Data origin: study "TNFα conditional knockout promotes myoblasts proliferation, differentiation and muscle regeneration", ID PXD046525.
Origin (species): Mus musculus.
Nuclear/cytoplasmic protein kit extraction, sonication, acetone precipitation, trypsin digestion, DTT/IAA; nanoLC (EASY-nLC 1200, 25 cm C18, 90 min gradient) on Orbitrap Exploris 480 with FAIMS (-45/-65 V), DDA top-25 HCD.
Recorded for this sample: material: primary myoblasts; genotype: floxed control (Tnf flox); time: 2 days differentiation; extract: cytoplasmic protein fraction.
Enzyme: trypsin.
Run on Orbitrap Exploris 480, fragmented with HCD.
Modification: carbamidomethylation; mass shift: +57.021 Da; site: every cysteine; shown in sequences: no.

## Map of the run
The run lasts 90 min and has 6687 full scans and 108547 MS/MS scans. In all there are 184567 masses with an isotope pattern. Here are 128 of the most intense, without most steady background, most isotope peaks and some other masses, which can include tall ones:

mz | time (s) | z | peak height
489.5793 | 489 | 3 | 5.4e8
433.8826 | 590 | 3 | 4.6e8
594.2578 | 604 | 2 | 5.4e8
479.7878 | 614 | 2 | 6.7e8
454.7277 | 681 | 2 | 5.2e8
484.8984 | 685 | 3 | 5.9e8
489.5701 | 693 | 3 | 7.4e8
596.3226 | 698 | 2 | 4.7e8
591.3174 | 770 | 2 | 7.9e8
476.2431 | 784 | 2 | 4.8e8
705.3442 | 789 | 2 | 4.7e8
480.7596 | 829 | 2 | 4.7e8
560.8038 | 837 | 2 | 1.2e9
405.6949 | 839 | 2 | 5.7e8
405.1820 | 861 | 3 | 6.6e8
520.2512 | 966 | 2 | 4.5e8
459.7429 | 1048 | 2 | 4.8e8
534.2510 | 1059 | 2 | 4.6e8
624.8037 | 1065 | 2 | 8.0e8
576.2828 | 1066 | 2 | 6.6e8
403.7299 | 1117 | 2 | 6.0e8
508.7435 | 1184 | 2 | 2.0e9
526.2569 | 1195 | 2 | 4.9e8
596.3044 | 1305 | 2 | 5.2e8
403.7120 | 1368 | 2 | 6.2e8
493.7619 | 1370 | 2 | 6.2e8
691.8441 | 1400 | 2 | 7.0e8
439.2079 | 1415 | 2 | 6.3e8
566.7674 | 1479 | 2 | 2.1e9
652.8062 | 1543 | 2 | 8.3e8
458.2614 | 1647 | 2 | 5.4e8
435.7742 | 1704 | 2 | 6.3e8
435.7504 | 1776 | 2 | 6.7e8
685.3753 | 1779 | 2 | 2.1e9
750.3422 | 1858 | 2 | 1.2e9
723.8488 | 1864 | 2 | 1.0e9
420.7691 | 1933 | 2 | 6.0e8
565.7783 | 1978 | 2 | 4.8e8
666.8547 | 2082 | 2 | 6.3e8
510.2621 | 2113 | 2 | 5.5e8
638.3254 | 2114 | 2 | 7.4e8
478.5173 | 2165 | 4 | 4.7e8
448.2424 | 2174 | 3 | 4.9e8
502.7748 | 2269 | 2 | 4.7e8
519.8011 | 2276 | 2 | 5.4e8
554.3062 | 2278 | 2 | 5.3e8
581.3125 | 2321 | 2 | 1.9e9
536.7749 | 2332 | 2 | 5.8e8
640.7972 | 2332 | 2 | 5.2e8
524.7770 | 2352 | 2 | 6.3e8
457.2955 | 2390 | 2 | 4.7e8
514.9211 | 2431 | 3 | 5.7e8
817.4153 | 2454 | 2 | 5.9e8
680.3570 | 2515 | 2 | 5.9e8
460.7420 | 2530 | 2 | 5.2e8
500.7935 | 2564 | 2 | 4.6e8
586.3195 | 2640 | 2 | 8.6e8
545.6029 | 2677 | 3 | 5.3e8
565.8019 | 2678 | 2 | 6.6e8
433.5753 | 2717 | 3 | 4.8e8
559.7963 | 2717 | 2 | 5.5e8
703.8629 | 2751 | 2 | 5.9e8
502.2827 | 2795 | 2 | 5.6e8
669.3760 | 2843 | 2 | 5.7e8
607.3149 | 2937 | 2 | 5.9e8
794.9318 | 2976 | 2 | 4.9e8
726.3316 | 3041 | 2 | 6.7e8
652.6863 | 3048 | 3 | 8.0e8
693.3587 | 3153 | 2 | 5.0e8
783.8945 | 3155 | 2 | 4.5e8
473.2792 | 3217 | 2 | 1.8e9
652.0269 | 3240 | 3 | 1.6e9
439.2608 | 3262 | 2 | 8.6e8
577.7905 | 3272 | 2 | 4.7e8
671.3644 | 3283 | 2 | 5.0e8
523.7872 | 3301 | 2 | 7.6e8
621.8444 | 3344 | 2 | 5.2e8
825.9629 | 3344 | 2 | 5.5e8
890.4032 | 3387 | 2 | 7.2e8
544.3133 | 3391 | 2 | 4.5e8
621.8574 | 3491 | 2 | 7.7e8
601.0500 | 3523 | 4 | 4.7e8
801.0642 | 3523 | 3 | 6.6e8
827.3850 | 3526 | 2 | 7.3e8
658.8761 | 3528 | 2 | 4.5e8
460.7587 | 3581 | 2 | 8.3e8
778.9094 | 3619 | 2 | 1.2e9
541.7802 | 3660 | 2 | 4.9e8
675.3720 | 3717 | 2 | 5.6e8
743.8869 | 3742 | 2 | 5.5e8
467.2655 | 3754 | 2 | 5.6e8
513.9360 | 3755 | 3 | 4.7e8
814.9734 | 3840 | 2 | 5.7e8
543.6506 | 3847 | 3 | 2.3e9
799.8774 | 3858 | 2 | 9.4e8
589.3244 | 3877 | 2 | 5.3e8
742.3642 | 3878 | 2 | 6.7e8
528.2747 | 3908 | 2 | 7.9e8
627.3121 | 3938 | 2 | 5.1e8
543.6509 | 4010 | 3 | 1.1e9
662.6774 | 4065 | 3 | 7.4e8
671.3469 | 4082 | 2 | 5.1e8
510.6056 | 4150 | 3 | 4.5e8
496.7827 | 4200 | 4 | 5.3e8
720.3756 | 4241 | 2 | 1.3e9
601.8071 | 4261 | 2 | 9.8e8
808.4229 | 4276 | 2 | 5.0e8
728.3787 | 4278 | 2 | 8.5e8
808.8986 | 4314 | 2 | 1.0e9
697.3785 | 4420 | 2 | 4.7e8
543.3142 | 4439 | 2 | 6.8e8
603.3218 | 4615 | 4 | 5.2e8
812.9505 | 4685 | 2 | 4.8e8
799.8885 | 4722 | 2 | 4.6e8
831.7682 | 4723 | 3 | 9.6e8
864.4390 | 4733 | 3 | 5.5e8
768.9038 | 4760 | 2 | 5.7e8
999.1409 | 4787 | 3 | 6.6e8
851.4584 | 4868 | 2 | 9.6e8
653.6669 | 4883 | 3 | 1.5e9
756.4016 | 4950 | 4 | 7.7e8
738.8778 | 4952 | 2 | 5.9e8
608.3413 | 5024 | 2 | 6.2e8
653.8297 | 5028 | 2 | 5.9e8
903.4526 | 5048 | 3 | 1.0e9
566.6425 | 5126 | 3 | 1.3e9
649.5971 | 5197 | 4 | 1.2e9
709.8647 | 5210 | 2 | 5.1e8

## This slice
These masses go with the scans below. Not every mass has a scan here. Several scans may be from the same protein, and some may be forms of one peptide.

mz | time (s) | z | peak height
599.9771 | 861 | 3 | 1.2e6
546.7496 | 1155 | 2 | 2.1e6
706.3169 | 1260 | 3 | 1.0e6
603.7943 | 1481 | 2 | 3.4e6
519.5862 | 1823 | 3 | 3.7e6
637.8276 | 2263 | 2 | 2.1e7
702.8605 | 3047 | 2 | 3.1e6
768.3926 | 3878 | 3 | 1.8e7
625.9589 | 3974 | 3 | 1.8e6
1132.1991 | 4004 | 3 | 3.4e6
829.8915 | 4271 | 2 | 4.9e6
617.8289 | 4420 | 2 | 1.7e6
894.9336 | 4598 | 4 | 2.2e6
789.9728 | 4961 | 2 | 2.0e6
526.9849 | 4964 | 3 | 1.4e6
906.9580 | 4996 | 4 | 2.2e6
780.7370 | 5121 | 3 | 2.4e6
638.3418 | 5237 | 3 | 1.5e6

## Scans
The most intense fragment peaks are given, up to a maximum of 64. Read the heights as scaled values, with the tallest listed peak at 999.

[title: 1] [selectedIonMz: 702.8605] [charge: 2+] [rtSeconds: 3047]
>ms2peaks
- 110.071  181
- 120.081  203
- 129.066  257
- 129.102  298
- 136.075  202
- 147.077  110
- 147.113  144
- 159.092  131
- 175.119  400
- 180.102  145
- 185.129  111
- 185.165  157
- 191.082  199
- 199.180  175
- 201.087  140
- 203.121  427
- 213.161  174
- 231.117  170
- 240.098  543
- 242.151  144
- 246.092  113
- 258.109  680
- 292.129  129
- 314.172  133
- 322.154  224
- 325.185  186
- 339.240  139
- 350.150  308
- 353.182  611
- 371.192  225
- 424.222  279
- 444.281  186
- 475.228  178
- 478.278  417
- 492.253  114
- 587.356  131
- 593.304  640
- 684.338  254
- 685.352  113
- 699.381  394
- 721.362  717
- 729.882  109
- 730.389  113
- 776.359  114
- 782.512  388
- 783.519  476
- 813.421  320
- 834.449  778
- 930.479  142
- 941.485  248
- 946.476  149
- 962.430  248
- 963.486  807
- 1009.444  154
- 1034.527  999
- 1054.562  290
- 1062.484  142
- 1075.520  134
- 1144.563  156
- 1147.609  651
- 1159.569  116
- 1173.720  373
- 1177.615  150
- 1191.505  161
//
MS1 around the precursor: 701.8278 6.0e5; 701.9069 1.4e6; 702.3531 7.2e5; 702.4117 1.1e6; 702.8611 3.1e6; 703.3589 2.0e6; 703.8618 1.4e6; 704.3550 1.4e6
Match: EQLAELQN[Deamidated]GFVR
Confidence: 99%
Protein: Golgin subfamily A member 2 (Golga2, Q921M4)
Matched peaks:
120.08,Imm-F
175.12,y1
185.13,int. LA
201.09,int. AE
240.10,b2-18
242.15,int. QL
258.11,b2
314.17,int. LAE
353.18,b3-18
371.19,b3
424.22,b4-18
478.28,y4
593.30,y5
721.36,y6
834.45,y7
963.49,y8
1034.53,y9
1147.61,y10

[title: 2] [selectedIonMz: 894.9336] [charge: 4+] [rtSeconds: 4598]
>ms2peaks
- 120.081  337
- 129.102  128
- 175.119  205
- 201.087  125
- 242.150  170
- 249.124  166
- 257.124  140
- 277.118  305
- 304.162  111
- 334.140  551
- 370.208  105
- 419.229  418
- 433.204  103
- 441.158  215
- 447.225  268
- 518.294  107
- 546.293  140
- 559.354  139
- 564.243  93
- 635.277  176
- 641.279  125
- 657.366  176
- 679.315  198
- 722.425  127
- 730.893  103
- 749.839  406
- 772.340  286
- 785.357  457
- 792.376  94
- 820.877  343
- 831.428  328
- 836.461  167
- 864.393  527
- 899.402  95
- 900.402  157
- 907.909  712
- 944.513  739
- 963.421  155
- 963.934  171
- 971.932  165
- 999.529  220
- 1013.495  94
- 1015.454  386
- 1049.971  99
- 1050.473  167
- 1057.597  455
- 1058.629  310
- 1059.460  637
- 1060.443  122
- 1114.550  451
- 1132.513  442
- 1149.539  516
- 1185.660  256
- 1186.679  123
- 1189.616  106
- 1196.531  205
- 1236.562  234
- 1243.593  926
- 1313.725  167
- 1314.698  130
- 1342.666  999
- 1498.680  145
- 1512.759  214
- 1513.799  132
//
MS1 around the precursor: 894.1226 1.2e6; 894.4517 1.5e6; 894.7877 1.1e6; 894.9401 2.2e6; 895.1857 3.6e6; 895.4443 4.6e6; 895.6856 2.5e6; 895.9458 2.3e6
Match: KLEMSELLLQQFSSQSSAAGGNEQLQHAMEER
Confidence: 99%
Protein: Golgin subfamily A member 2 (Golga2, Q921M4)
Matched peaks:
120.08,Imm-F
175.12,y1
242.15,int. LQ
257.12,int. QQ
304.16,y2
370.21,int. LQQ
433.20,y3
564.24,y4
635.28,y5
657.37,b11^2+
730.89,b12^2+
749.84,y13^2+
772.34,y6
785.36,y14^2+
820.88,y15^2+
831.43,b7
864.39,y16^2+
899.40,y17-17^2+
900.40,y7
907.91,y17^2+
944.51,b8
963.42,y18-17^2+
971.93,y18^2+
1013.50,y8
1015.45,y19^2+
1049.97,y20-18^2+
1050.47,y20-18^2+ M+1
1057.60,b9
1132.51,y21^2+
1185.66,b10
1196.53,y22^2+
1313.73,b11
1498.68,y13
Probably co-isolated: FEGIVEDYNYGTLLR, charge 2, m/z 894.94; its peaks: b2 277.12, b3 334.14, b4 447.23, b5 546.29, y5 559.35, y6 722.43, y7 836.46, y8 999.53, y9 1114.55, y10 1243.59, y11 1342.67

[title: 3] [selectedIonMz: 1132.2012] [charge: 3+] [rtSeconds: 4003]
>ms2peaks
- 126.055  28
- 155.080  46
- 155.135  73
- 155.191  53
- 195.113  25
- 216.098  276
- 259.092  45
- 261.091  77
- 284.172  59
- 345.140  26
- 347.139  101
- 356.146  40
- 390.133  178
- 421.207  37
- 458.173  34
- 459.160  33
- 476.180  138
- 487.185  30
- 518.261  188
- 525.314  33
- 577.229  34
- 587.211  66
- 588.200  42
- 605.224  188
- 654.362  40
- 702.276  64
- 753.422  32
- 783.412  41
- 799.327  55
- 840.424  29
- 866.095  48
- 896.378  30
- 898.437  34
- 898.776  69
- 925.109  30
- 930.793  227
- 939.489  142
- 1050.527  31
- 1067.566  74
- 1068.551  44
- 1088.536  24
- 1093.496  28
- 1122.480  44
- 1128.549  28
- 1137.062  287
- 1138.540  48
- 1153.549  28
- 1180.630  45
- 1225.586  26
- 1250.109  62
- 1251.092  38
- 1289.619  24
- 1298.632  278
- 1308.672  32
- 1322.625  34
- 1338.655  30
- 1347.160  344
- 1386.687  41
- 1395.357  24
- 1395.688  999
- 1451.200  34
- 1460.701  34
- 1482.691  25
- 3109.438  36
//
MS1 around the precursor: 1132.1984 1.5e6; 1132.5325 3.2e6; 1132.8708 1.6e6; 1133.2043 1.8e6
Match: SQMEEPPPPEPPAGPSEAEEQLQGEVEQLHK
Confidence: 99%
Protein: Golgin subfamily A member 2 (Golga2, Q921M4)
Matched peaks:
195.11,int. PP
216.10,b2
259.09,int. EE
261.09,int. ME
284.17,y2
347.14,b3
356.15,int. EEP
390.13,int. MEE
421.21,int. EPPP
458.17,b4-18
459.16,b4-17
476.18,b4
487.19,int. MEEP
518.26,int. PPPPE
525.31,y4
577.23,a5
587.21,b5-18
588.20,b5-17
605.22,b5
654.36,y5
702.28,b6
753.42,y6
799.33,b7
896.38,b8
939.49,y8
1050.53,y9-17
1067.57,y9
1088.54,y20^2+
1122.48,b10
1128.55,y21-17^2+
1137.06,y21^2+
1180.63,y10
1250.11,y23^2+
1289.62,y24-18^2+
1298.63,y24^2+
1308.67,y11
1338.66,y25-17^2+
1347.16,y25^2+
1386.69,y26-18^2+
1395.69,y26^2+
1451.20,y27-18^2+

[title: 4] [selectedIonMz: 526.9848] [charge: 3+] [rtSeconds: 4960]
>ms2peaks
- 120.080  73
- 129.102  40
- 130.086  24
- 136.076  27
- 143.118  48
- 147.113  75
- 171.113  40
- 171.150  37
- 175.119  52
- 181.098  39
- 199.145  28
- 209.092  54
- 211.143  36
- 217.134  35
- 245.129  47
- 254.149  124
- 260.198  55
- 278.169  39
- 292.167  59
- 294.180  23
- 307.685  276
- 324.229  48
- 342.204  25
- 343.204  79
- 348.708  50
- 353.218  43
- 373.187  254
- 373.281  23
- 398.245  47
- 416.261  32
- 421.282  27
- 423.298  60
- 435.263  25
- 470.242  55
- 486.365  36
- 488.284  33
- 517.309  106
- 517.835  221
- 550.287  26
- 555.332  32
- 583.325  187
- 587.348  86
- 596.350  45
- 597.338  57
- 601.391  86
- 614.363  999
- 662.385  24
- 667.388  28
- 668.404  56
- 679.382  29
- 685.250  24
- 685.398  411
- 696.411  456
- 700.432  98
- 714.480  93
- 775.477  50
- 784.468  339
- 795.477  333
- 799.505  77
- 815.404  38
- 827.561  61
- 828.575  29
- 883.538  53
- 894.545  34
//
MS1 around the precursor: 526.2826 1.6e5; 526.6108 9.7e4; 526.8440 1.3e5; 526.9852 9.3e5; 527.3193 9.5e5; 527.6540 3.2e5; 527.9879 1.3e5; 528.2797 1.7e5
Match: PFQPLLVVAPTQLR
Confidence: 99%
Protein: Zinc phosphodiesterase ELAC protein 2 (Elac2, Q80Y81)
Matched peaks:
120.08,Imm-F
143.12,int. VA-28
171.11,int. VA
171.15,int. VV-28
175.12,y1
199.15,int. VV
211.14,int. PL
217.13,a2
245.13,b2
307.69,y5^2+
324.23,int. PLL
343.20,y6^2+
373.19,b3
416.26,y3
423.30,int. PLLV
470.24,b4
517.31,y4
555.33,a5
583.33,b5
596.35,y5-18
597.34,y5-17
614.36,y5
667.39,y6-18
679.38,b6-17
685.40,y6
696.41,b6
784.47,y7
795.48,b7
883.54,y8
894.55,b8

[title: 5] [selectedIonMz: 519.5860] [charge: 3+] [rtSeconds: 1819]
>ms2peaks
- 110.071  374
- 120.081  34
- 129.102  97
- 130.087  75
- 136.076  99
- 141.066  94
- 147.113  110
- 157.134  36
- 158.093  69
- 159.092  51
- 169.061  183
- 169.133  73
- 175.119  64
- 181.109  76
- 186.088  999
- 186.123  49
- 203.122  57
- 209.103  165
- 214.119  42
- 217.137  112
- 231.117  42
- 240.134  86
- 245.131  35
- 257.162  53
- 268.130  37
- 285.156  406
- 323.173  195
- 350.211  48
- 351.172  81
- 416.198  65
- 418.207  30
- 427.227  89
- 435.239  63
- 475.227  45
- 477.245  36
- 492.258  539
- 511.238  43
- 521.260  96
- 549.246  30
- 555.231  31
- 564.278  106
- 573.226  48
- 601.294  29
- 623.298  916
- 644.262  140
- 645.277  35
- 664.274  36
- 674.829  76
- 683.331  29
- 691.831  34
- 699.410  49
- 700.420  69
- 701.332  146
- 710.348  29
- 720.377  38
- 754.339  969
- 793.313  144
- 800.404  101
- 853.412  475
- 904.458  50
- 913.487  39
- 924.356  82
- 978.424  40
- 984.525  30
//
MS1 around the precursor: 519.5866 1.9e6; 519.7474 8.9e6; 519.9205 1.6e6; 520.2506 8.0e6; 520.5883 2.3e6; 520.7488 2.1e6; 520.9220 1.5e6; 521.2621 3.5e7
Match: HAFGCALVHSSGWK
Confidence: 99%
Protein: Zinc phosphodiesterase ELAC protein 2 (Elac2, Q80Y81)
Matched peaks:
110.07,Imm-H
120.08,Imm-F
129.10,y1-18
130.09,y1-17
147.11,y1
159.09,Imm-W
181.11,a2
209.10,b2
351.17,y6^2+
477.25,y4
564.28,y5
573.23,b5
601.29,y11^2+
644.26,b6
674.83,y12^2+
683.33,y6-18
701.33,y6
710.35,y13^2+
800.40,y7
913.49,y8
984.53,y9

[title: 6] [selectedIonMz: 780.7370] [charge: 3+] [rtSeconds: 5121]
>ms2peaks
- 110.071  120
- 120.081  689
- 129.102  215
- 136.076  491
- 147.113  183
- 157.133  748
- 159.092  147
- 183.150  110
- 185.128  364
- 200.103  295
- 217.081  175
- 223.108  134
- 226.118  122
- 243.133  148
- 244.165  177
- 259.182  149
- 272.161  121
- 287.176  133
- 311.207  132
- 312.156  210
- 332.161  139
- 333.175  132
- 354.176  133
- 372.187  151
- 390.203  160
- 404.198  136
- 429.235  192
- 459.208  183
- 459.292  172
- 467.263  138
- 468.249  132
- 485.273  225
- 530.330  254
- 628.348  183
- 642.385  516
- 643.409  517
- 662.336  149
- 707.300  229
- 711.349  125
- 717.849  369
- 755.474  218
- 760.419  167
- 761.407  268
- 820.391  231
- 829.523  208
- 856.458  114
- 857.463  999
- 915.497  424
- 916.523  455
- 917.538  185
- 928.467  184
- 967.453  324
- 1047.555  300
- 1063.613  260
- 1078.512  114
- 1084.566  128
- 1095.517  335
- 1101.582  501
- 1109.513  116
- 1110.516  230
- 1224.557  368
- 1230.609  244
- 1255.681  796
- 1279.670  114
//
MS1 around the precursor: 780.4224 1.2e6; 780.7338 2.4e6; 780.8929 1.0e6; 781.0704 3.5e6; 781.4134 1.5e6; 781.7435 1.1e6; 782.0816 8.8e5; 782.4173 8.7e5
Match: AQTALPYAMNSEFSSVLAAQLK
Confidence: 90%
Protein: Vesicle-associated membrane protein 7 (Vamp7, P70280)
Matched peaks:
120.08,Imm-F
129.10,y1-18
136.08,Imm-Y
147.11,y1
200.10,b2
332.16,int. PYA
354.18,b4-18
372.19,b4
459.29,y4
467.26,b5-18
468.25,b5-17
485.27,b5
530.33,y5
643.41,y6
829.52,y8
928.47,y17^2+
1063.61,y10

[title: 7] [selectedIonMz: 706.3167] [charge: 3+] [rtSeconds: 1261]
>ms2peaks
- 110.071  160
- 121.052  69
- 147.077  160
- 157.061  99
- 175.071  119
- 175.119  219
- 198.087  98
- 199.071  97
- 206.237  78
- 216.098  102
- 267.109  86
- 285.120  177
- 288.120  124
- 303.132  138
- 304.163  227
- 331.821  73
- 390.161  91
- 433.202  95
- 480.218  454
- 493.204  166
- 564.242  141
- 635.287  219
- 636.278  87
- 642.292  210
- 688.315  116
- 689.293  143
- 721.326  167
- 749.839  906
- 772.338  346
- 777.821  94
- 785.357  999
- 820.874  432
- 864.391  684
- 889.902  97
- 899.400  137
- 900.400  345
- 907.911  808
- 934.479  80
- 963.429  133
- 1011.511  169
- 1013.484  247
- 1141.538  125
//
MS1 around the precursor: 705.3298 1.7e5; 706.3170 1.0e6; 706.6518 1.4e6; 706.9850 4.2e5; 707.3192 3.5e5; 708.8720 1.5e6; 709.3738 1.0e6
Relative to scan 2, the neutral mass is about 1459.78 Da lighter. Recurring here: scan 2's y6, y7, y8, y13^2+, y14^2+, y15^2+, y16^2+ and y17^2+.
Match: SSQSSAAGGNEQLQHAMEER
Confidence: 99%
Protein: Golgin subfamily A member 2 (Golga2, Q921M4)
Matched peaks:
110.07,Imm-H
147.08,a2
157.06,b2-18
175.07,b2
175.12,y1
198.09,int. SQ-18
216.10,int. SQ
285.12,b3-18
303.13,b3
304.16,y2
390.16,b4
433.20,y3
564.24,y4
635.29,y5
721.33,y12^2+
749.84,y13^2+
772.34,y6
785.36,y14^2+
820.87,y15^2+
864.39,y16^2+
899.40,y17-17^2+
900.40,y7
907.91,y17^2+
963.43,y18-17^2+
1013.48,y8
1141.54,y9

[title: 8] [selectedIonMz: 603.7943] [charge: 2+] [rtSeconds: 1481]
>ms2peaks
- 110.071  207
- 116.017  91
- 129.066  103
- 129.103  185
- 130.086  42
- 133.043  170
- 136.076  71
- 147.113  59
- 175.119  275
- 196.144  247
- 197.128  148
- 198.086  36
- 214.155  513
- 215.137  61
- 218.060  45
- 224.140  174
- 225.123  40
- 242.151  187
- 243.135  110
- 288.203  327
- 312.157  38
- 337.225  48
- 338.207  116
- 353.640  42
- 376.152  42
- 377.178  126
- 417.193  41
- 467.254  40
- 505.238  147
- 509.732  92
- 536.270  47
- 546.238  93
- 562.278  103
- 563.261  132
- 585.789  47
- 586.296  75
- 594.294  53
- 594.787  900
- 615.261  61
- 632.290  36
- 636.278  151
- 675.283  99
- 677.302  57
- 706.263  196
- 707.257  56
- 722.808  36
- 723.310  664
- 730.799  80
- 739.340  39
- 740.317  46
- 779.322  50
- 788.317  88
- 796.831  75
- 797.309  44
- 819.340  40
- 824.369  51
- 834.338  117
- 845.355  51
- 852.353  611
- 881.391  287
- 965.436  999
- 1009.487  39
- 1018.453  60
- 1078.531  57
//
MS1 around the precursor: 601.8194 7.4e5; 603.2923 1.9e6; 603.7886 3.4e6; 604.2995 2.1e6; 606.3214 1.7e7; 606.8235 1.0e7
Match: QILESMQSDR
Confidence: 99%
Protein: Golgin subfamily A member 2 (Golga2, Q921M4)
Matched peaks:
175.12,y1
214.16,a2
215.14,int. LE-28
224.14,b2-18
225.12,b2-17
242.15,b2
243.14,int. LE
337.23,b3-18
338.21,b3-17
377.18,y3
467.25,b4-17
505.24,y4
594.79,parent-18^2+
636.28,y5
723.31,y6
834.34,y7-18
852.35,y7
965.44,y8
1078.53,y9

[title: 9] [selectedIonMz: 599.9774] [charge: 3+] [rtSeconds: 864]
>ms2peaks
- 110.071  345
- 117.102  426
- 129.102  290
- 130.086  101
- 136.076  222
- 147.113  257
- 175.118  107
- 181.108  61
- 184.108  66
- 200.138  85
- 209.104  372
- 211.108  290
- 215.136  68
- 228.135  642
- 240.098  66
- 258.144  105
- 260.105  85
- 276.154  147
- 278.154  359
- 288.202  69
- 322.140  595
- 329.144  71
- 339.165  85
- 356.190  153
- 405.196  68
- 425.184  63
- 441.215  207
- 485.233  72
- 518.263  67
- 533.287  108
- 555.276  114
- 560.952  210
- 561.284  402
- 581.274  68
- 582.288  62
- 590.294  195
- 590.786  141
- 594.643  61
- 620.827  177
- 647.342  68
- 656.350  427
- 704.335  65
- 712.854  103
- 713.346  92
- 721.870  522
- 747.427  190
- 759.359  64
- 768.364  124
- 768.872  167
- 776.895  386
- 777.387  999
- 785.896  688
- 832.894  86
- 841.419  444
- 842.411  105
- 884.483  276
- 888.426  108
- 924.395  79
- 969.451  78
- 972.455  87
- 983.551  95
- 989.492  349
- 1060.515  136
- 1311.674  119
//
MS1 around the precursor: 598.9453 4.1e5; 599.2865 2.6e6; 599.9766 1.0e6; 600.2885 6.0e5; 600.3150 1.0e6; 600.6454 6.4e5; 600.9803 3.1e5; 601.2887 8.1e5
Match: VQQMAEQVHTLKEEK
Confidence: 99%
Protein: Golgin subfamily A member 2 (Golga2, Q921M4)
Matched peaks:
110.07,Imm-H
129.10,y1-18
130.09,y1-17
147.11,y1
200.14,a2
211.11,b2-17
215.14,int. TL
228.14,b2
258.14,y2-18
260.11,int. QM
276.15,y2
329.14,int. AEQ
339.17,b3-17
356.19,b3
405.20,y3
533.29,y4
620.83,y10^2+
647.34,y11-18^2+
656.35,y11^2+
712.85,y12-18^2+
713.35,y12-17^2+
721.87,y12^2+
747.43,y6
776.90,y13-18^2+
777.39,y13-17^2+
785.90,y13^2+
841.42,y14-17^2+
884.48,y7
983.55,y8
1311.67,y11

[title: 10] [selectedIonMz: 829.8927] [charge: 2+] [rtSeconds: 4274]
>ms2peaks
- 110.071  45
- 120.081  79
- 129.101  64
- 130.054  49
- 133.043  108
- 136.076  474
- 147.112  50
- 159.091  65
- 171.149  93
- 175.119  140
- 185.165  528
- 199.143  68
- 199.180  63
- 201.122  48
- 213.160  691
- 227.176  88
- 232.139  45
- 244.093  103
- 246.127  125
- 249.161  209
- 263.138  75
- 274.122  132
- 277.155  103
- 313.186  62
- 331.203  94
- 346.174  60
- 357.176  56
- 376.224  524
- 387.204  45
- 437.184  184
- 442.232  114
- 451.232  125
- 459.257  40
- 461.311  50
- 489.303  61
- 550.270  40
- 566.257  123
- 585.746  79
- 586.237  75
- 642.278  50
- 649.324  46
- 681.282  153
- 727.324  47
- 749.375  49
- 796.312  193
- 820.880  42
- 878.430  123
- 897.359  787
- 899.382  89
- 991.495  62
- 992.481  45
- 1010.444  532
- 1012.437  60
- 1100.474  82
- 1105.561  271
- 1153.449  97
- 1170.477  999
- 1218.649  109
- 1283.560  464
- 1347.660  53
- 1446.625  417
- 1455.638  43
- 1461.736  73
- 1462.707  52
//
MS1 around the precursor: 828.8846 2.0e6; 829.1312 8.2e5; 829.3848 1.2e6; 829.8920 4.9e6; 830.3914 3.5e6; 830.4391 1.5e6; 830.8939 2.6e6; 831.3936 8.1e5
Match: IVYLCITDDDFER
Confidence: 99%
Protein: Vesicle-associated membrane protein 7 (Vamp7, P70280)
Matched peaks:
120.08,Imm-F
133.04,Imm-C(cam)
136.08,Imm-Y
175.12,y1
185.17,a2
213.16,b2
246.13,int. LC-28
249.16,int. YL-28
263.14,int. VY
274.12,int. LC
277.16,int. YL
376.22,b3
387.20,int. LCI
437.18,int. YLC
451.23,y3
461.31,a4
489.30,b4
550.27,int. YLCI
566.26,y4
585.75,y9^2+
642.28,y10^2+
681.28,y5
796.31,y6
820.88,parent-18^2+
897.36,y7
1010.44,y8
1153.45,y9-17
1170.48,y9
1283.56,y10
1446.63,y11

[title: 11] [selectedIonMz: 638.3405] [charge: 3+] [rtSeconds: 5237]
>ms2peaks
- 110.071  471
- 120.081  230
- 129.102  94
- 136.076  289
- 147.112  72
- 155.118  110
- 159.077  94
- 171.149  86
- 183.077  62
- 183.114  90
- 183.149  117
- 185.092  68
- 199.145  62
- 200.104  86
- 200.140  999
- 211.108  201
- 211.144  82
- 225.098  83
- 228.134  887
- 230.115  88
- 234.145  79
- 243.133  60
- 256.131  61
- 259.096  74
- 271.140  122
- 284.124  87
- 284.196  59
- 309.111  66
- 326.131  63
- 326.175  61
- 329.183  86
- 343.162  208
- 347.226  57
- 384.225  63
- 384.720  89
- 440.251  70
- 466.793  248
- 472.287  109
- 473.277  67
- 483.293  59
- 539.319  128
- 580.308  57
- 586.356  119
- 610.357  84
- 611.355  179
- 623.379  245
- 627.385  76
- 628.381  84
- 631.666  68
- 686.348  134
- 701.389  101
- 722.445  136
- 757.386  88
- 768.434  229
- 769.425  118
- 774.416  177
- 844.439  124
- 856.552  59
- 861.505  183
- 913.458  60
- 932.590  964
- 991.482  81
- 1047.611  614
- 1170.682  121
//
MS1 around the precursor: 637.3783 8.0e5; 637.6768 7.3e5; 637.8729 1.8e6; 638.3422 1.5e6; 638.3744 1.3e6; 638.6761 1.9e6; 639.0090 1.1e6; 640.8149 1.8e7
Match: AQALVQYLEEPLTQVAAS[Dehydrated]
Confidence: 70%
Other contenders: AQALVQYLEEPLT[Dehydrated]QVAAS - 15%
Protein: Ragulator complex protein LAMTOR2 (Lamtor2, Q9JHS3)
Matched peaks, taking the likeliest candidate:
136.08,Imm-Y
159.08,y2
183.08,b2-17
200.10,b2
230.12,y3
271.14,b3
329.18,y4
384.23,b4
483.29,b5
611.36,b6
757.39,b7-17
768.43,y8
774.42,b7

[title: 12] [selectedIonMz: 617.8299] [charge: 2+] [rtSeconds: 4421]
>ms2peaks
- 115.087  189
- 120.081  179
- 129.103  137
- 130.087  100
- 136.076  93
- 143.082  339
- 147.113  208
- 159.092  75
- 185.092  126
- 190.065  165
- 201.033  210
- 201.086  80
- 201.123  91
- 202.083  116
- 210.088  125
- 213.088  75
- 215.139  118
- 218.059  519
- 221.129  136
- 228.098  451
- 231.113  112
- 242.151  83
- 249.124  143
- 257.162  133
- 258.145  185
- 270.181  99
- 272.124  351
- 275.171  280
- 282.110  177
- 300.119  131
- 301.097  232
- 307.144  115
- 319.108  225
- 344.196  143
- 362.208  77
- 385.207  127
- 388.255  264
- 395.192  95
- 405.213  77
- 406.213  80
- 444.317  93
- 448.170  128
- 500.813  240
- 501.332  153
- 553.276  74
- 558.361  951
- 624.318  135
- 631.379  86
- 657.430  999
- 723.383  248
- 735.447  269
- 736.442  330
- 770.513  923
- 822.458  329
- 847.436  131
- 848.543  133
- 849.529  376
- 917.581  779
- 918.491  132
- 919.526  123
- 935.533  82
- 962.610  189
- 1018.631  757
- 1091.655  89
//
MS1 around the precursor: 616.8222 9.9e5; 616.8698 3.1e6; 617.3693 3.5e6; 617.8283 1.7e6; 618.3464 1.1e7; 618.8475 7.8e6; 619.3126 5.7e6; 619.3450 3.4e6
Match: DPSLVVAFVCK
Confidence: 99%
Protein: Zinc phosphodiesterase ELAC protein 2 (Elac2, Q80Y81)
Matched peaks:
120.08,Imm-F
129.10,y1-18
130.09,y1-17
147.11,y1
185.09,a2
213.09,b2
272.12,a3
282.11,b3-18
300.12,b3
307.14,y2
395.19,b4-18
406.21,y3
553.28,y4
624.32,y5
723.38,y6
822.46,y7
935.53,y8
Probably co-isolated: GCTFLVGLIQK, charge 2, m/z 618.35; its peaks: b2 218.06, y2 275.17, b3 319.11, y3 388.26, y5 558.36, y6 657.43, y7 770.51, y8 917.58, y9 1018.63

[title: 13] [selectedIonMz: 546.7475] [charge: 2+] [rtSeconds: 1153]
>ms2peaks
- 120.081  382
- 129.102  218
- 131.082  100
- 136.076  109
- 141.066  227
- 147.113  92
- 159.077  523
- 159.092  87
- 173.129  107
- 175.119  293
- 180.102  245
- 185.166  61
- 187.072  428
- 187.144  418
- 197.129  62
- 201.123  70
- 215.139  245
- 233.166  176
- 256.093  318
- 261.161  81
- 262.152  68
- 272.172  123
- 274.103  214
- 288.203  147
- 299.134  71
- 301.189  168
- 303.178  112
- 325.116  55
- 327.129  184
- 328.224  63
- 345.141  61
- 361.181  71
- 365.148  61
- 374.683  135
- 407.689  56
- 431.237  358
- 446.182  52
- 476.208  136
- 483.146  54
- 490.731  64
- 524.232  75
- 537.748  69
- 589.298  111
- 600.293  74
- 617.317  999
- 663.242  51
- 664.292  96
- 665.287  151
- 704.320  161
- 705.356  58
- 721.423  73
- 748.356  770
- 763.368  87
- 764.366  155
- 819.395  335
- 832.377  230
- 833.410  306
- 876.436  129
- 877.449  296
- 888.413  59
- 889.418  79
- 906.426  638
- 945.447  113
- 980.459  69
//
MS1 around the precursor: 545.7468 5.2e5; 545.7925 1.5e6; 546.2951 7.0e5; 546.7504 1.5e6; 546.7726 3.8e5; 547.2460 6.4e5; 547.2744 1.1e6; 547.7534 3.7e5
Match: GESAMWQQR
Confidence: 99%
Protein: Golgin subfamily A member 2 (Golga2, Q921M4)
Matched peaks:
159.08,a2
159.09,Imm-W
175.12,y1
187.07,b2
256.09,b3-18
274.10,b3
303.18,y2
327.13,b4-18
345.14,b4
374.68,y5^2+
431.24,y3
537.75,parent-18^2+
600.29,y4-17
617.32,y4
748.36,y5
819.40,y6
888.41,y7-18
906.43,y7

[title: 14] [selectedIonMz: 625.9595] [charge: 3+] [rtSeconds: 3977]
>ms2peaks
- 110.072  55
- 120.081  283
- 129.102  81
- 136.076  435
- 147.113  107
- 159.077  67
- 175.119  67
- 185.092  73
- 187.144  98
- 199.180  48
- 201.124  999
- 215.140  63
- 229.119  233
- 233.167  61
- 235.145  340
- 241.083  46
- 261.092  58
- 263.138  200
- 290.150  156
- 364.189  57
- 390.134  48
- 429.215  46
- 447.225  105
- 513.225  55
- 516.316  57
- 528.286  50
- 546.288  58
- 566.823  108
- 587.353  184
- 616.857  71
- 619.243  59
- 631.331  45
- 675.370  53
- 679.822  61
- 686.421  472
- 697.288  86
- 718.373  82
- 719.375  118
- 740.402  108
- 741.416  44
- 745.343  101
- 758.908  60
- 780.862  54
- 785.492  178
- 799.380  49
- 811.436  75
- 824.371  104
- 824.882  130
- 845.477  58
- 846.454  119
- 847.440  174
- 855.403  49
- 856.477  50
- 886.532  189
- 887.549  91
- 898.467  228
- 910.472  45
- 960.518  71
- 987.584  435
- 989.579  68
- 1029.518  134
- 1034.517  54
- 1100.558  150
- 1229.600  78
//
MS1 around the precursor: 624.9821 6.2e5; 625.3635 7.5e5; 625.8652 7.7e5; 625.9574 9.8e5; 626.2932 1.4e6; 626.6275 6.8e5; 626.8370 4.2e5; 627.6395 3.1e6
Match: DISAMEEAMSASLQQHK
Confidence: 99%
Protein: Exocyst complex component 4 (Exoc4, O35382)
Matched peaks:
110.07,Imm-H
129.10,y1-18
147.11,y1
201.12,a2
229.12,b2
390.13,int. MEE
679.82,y12^2+
740.40,y6
745.34,y13^2+
780.86,y14^2+
811.44,y7
824.37,y15^2+
898.47,y8
1029.52,y9
1100.56,y10
1229.60,y11

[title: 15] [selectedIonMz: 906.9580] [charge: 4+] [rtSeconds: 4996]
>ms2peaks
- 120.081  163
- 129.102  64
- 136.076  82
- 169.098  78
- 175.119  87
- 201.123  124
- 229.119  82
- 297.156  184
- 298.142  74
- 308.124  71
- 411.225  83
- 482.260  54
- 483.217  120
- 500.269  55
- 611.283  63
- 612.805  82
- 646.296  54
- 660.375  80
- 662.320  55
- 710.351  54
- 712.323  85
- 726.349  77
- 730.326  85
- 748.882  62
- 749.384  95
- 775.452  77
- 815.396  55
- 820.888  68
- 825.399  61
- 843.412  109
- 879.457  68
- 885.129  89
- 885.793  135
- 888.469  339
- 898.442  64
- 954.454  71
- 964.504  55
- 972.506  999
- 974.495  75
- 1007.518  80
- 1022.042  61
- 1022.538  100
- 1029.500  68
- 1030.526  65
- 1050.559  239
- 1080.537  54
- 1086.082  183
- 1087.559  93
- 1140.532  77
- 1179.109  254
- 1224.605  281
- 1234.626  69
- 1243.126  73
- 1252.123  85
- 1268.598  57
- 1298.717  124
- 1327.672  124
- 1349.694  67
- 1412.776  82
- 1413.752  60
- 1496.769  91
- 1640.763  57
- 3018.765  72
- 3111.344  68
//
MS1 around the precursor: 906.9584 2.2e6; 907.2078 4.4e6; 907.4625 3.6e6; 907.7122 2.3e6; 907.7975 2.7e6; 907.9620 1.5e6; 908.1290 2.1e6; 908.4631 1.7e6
Match: EVSLADDIEPAQGEAGVPAPHENPTAQQIMQLLR
Confidence: 90%
Protein: Golgin subfamily A member 2 (Golga2, Q921M4)
Matched peaks:
169.10,int. PA
175.12,y1
201.12,a2
229.12,b2
297.16,int. PAQ
298.14,b3-18
411.23,b4-18
482.26,b5-18
483.22,int. PAQGE
500.27,b5
646.30,int. PAPHEN
660.38,y5
712.32,b7-18
730.33,b7
825.40,b8-18
843.41,b8
879.46,y15-18^2+
885.13,y25^3+
888.47,y15^2+
954.45,b9-18
972.51,y17^2+
1022.04,y18^2+
1022.54,y18^2+ M+1
1050.56,y19^2+
1086.08,y20^2+
1140.53,b11
1179.11,y22^2+
1234.63,y23-17^2+
1243.13,y23^2+
1268.60,b12
1298.72,y11
1412.78,y12
1496.77,y28-18^2+

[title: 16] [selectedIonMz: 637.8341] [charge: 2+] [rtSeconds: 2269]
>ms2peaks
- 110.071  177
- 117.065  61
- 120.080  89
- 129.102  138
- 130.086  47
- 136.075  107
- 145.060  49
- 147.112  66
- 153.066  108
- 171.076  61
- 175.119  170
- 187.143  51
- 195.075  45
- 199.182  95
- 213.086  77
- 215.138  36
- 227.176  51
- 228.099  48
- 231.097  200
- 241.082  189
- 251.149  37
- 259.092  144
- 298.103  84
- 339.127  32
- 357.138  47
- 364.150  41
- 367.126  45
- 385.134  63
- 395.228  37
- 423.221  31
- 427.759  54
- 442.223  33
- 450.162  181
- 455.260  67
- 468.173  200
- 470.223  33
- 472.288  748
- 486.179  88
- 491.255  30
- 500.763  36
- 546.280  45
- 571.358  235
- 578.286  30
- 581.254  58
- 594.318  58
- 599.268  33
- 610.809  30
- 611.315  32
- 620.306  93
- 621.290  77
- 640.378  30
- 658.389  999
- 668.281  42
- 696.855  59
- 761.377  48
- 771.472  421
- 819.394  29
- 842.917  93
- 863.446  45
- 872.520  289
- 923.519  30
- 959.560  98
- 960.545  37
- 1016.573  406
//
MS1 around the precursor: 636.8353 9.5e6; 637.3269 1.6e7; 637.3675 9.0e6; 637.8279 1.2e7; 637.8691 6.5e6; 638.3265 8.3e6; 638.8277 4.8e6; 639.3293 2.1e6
Match: EEGSTLSVPTVR
Confidence: 99%
Protein: Zinc phosphodiesterase ELAC protein 2 (Elac2, Q80Y81)
Matched peaks:
117.07,int. GS-28
145.06,int. GS
175.12,y1
187.14,int. TL-28
215.14,int. TL
231.10,a2
241.08,b2-18
259.09,b2
298.10,b3-18
385.13,b4-18
427.76,y8-18^2+
455.26,y4-17
472.29,y4
486.18,b5-18
571.36,y5
599.27,b6-18
640.38,y6-18
658.39,y6
771.47,y7
872.52,y8
959.56,y9
1016.57,y10

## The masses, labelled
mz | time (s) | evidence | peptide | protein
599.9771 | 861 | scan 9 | VQQMAEQVHTLKEEK | Golga2
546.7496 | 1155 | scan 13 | GESAMWQQR | Golga2
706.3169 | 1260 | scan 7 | SSQSSAAGGNEQLQHAMEER | Golga2
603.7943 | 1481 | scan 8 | QILESMQSDR | Golga2
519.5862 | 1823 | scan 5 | HAFGCALVHSSGWK | Elac2
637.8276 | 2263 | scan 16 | EEGSTLSVPTVR | Elac2
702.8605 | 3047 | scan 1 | EQLAELQN[Deamidated]GFVR | Golga2
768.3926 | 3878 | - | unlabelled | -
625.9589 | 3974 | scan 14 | DISAMEEAMSASLQQHK | Exoc4
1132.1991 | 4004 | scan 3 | SQMEEPPPPEPPAGPSEAEEQLQGEVEQLHK | Golga2
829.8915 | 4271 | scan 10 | IVYLCITDDDFER | Vamp7
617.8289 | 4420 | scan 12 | DPSLVVAFVCK | Elac2
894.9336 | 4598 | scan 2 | KLEMSELLLQQFSSQSSAAGGNEQLQHAMEER | Golga2
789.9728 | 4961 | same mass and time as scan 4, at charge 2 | PFQPLLVVAPTQLR | Elac2
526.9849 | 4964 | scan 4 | PFQPLLVVAPTQLR | Elac2
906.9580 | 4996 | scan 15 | EVSLADDIEPAQGEAGVPAPHENPTAQQIMQLLR | Golga2
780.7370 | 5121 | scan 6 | AQTALPYAMNSEFSSVLAAQLK | Vamp7
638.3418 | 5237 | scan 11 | AQALVQYLEEPLTQVAAS[Dehydrated] (site uncertain) | Lamtor2

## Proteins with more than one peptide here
- Scans 1, 2, 3, 7, 8, 9, 13 and 15: 8 peptides of Golgin subfamily A member 2 (Golga2, Q921M4). These scans cover residues 341-372, 402-425, 444-474, 523-532, 547-558 and 932-965 of its 999 residues.
- Scans 4, 5, 12 and 16: 4 peptides of Zinc phosphodiesterase ELAC protein 2 (Elac2, Q80Y81). These scans cover residues 232-242, 403-414, 568-581 and 643-656 of its 831 residues.
- Scans 6 and 10: 2 peptides of Vesicle-associated membrane protein 7 (Vamp7, P70280). These scans cover residues 60-72 and 94-115 of its 220 residues.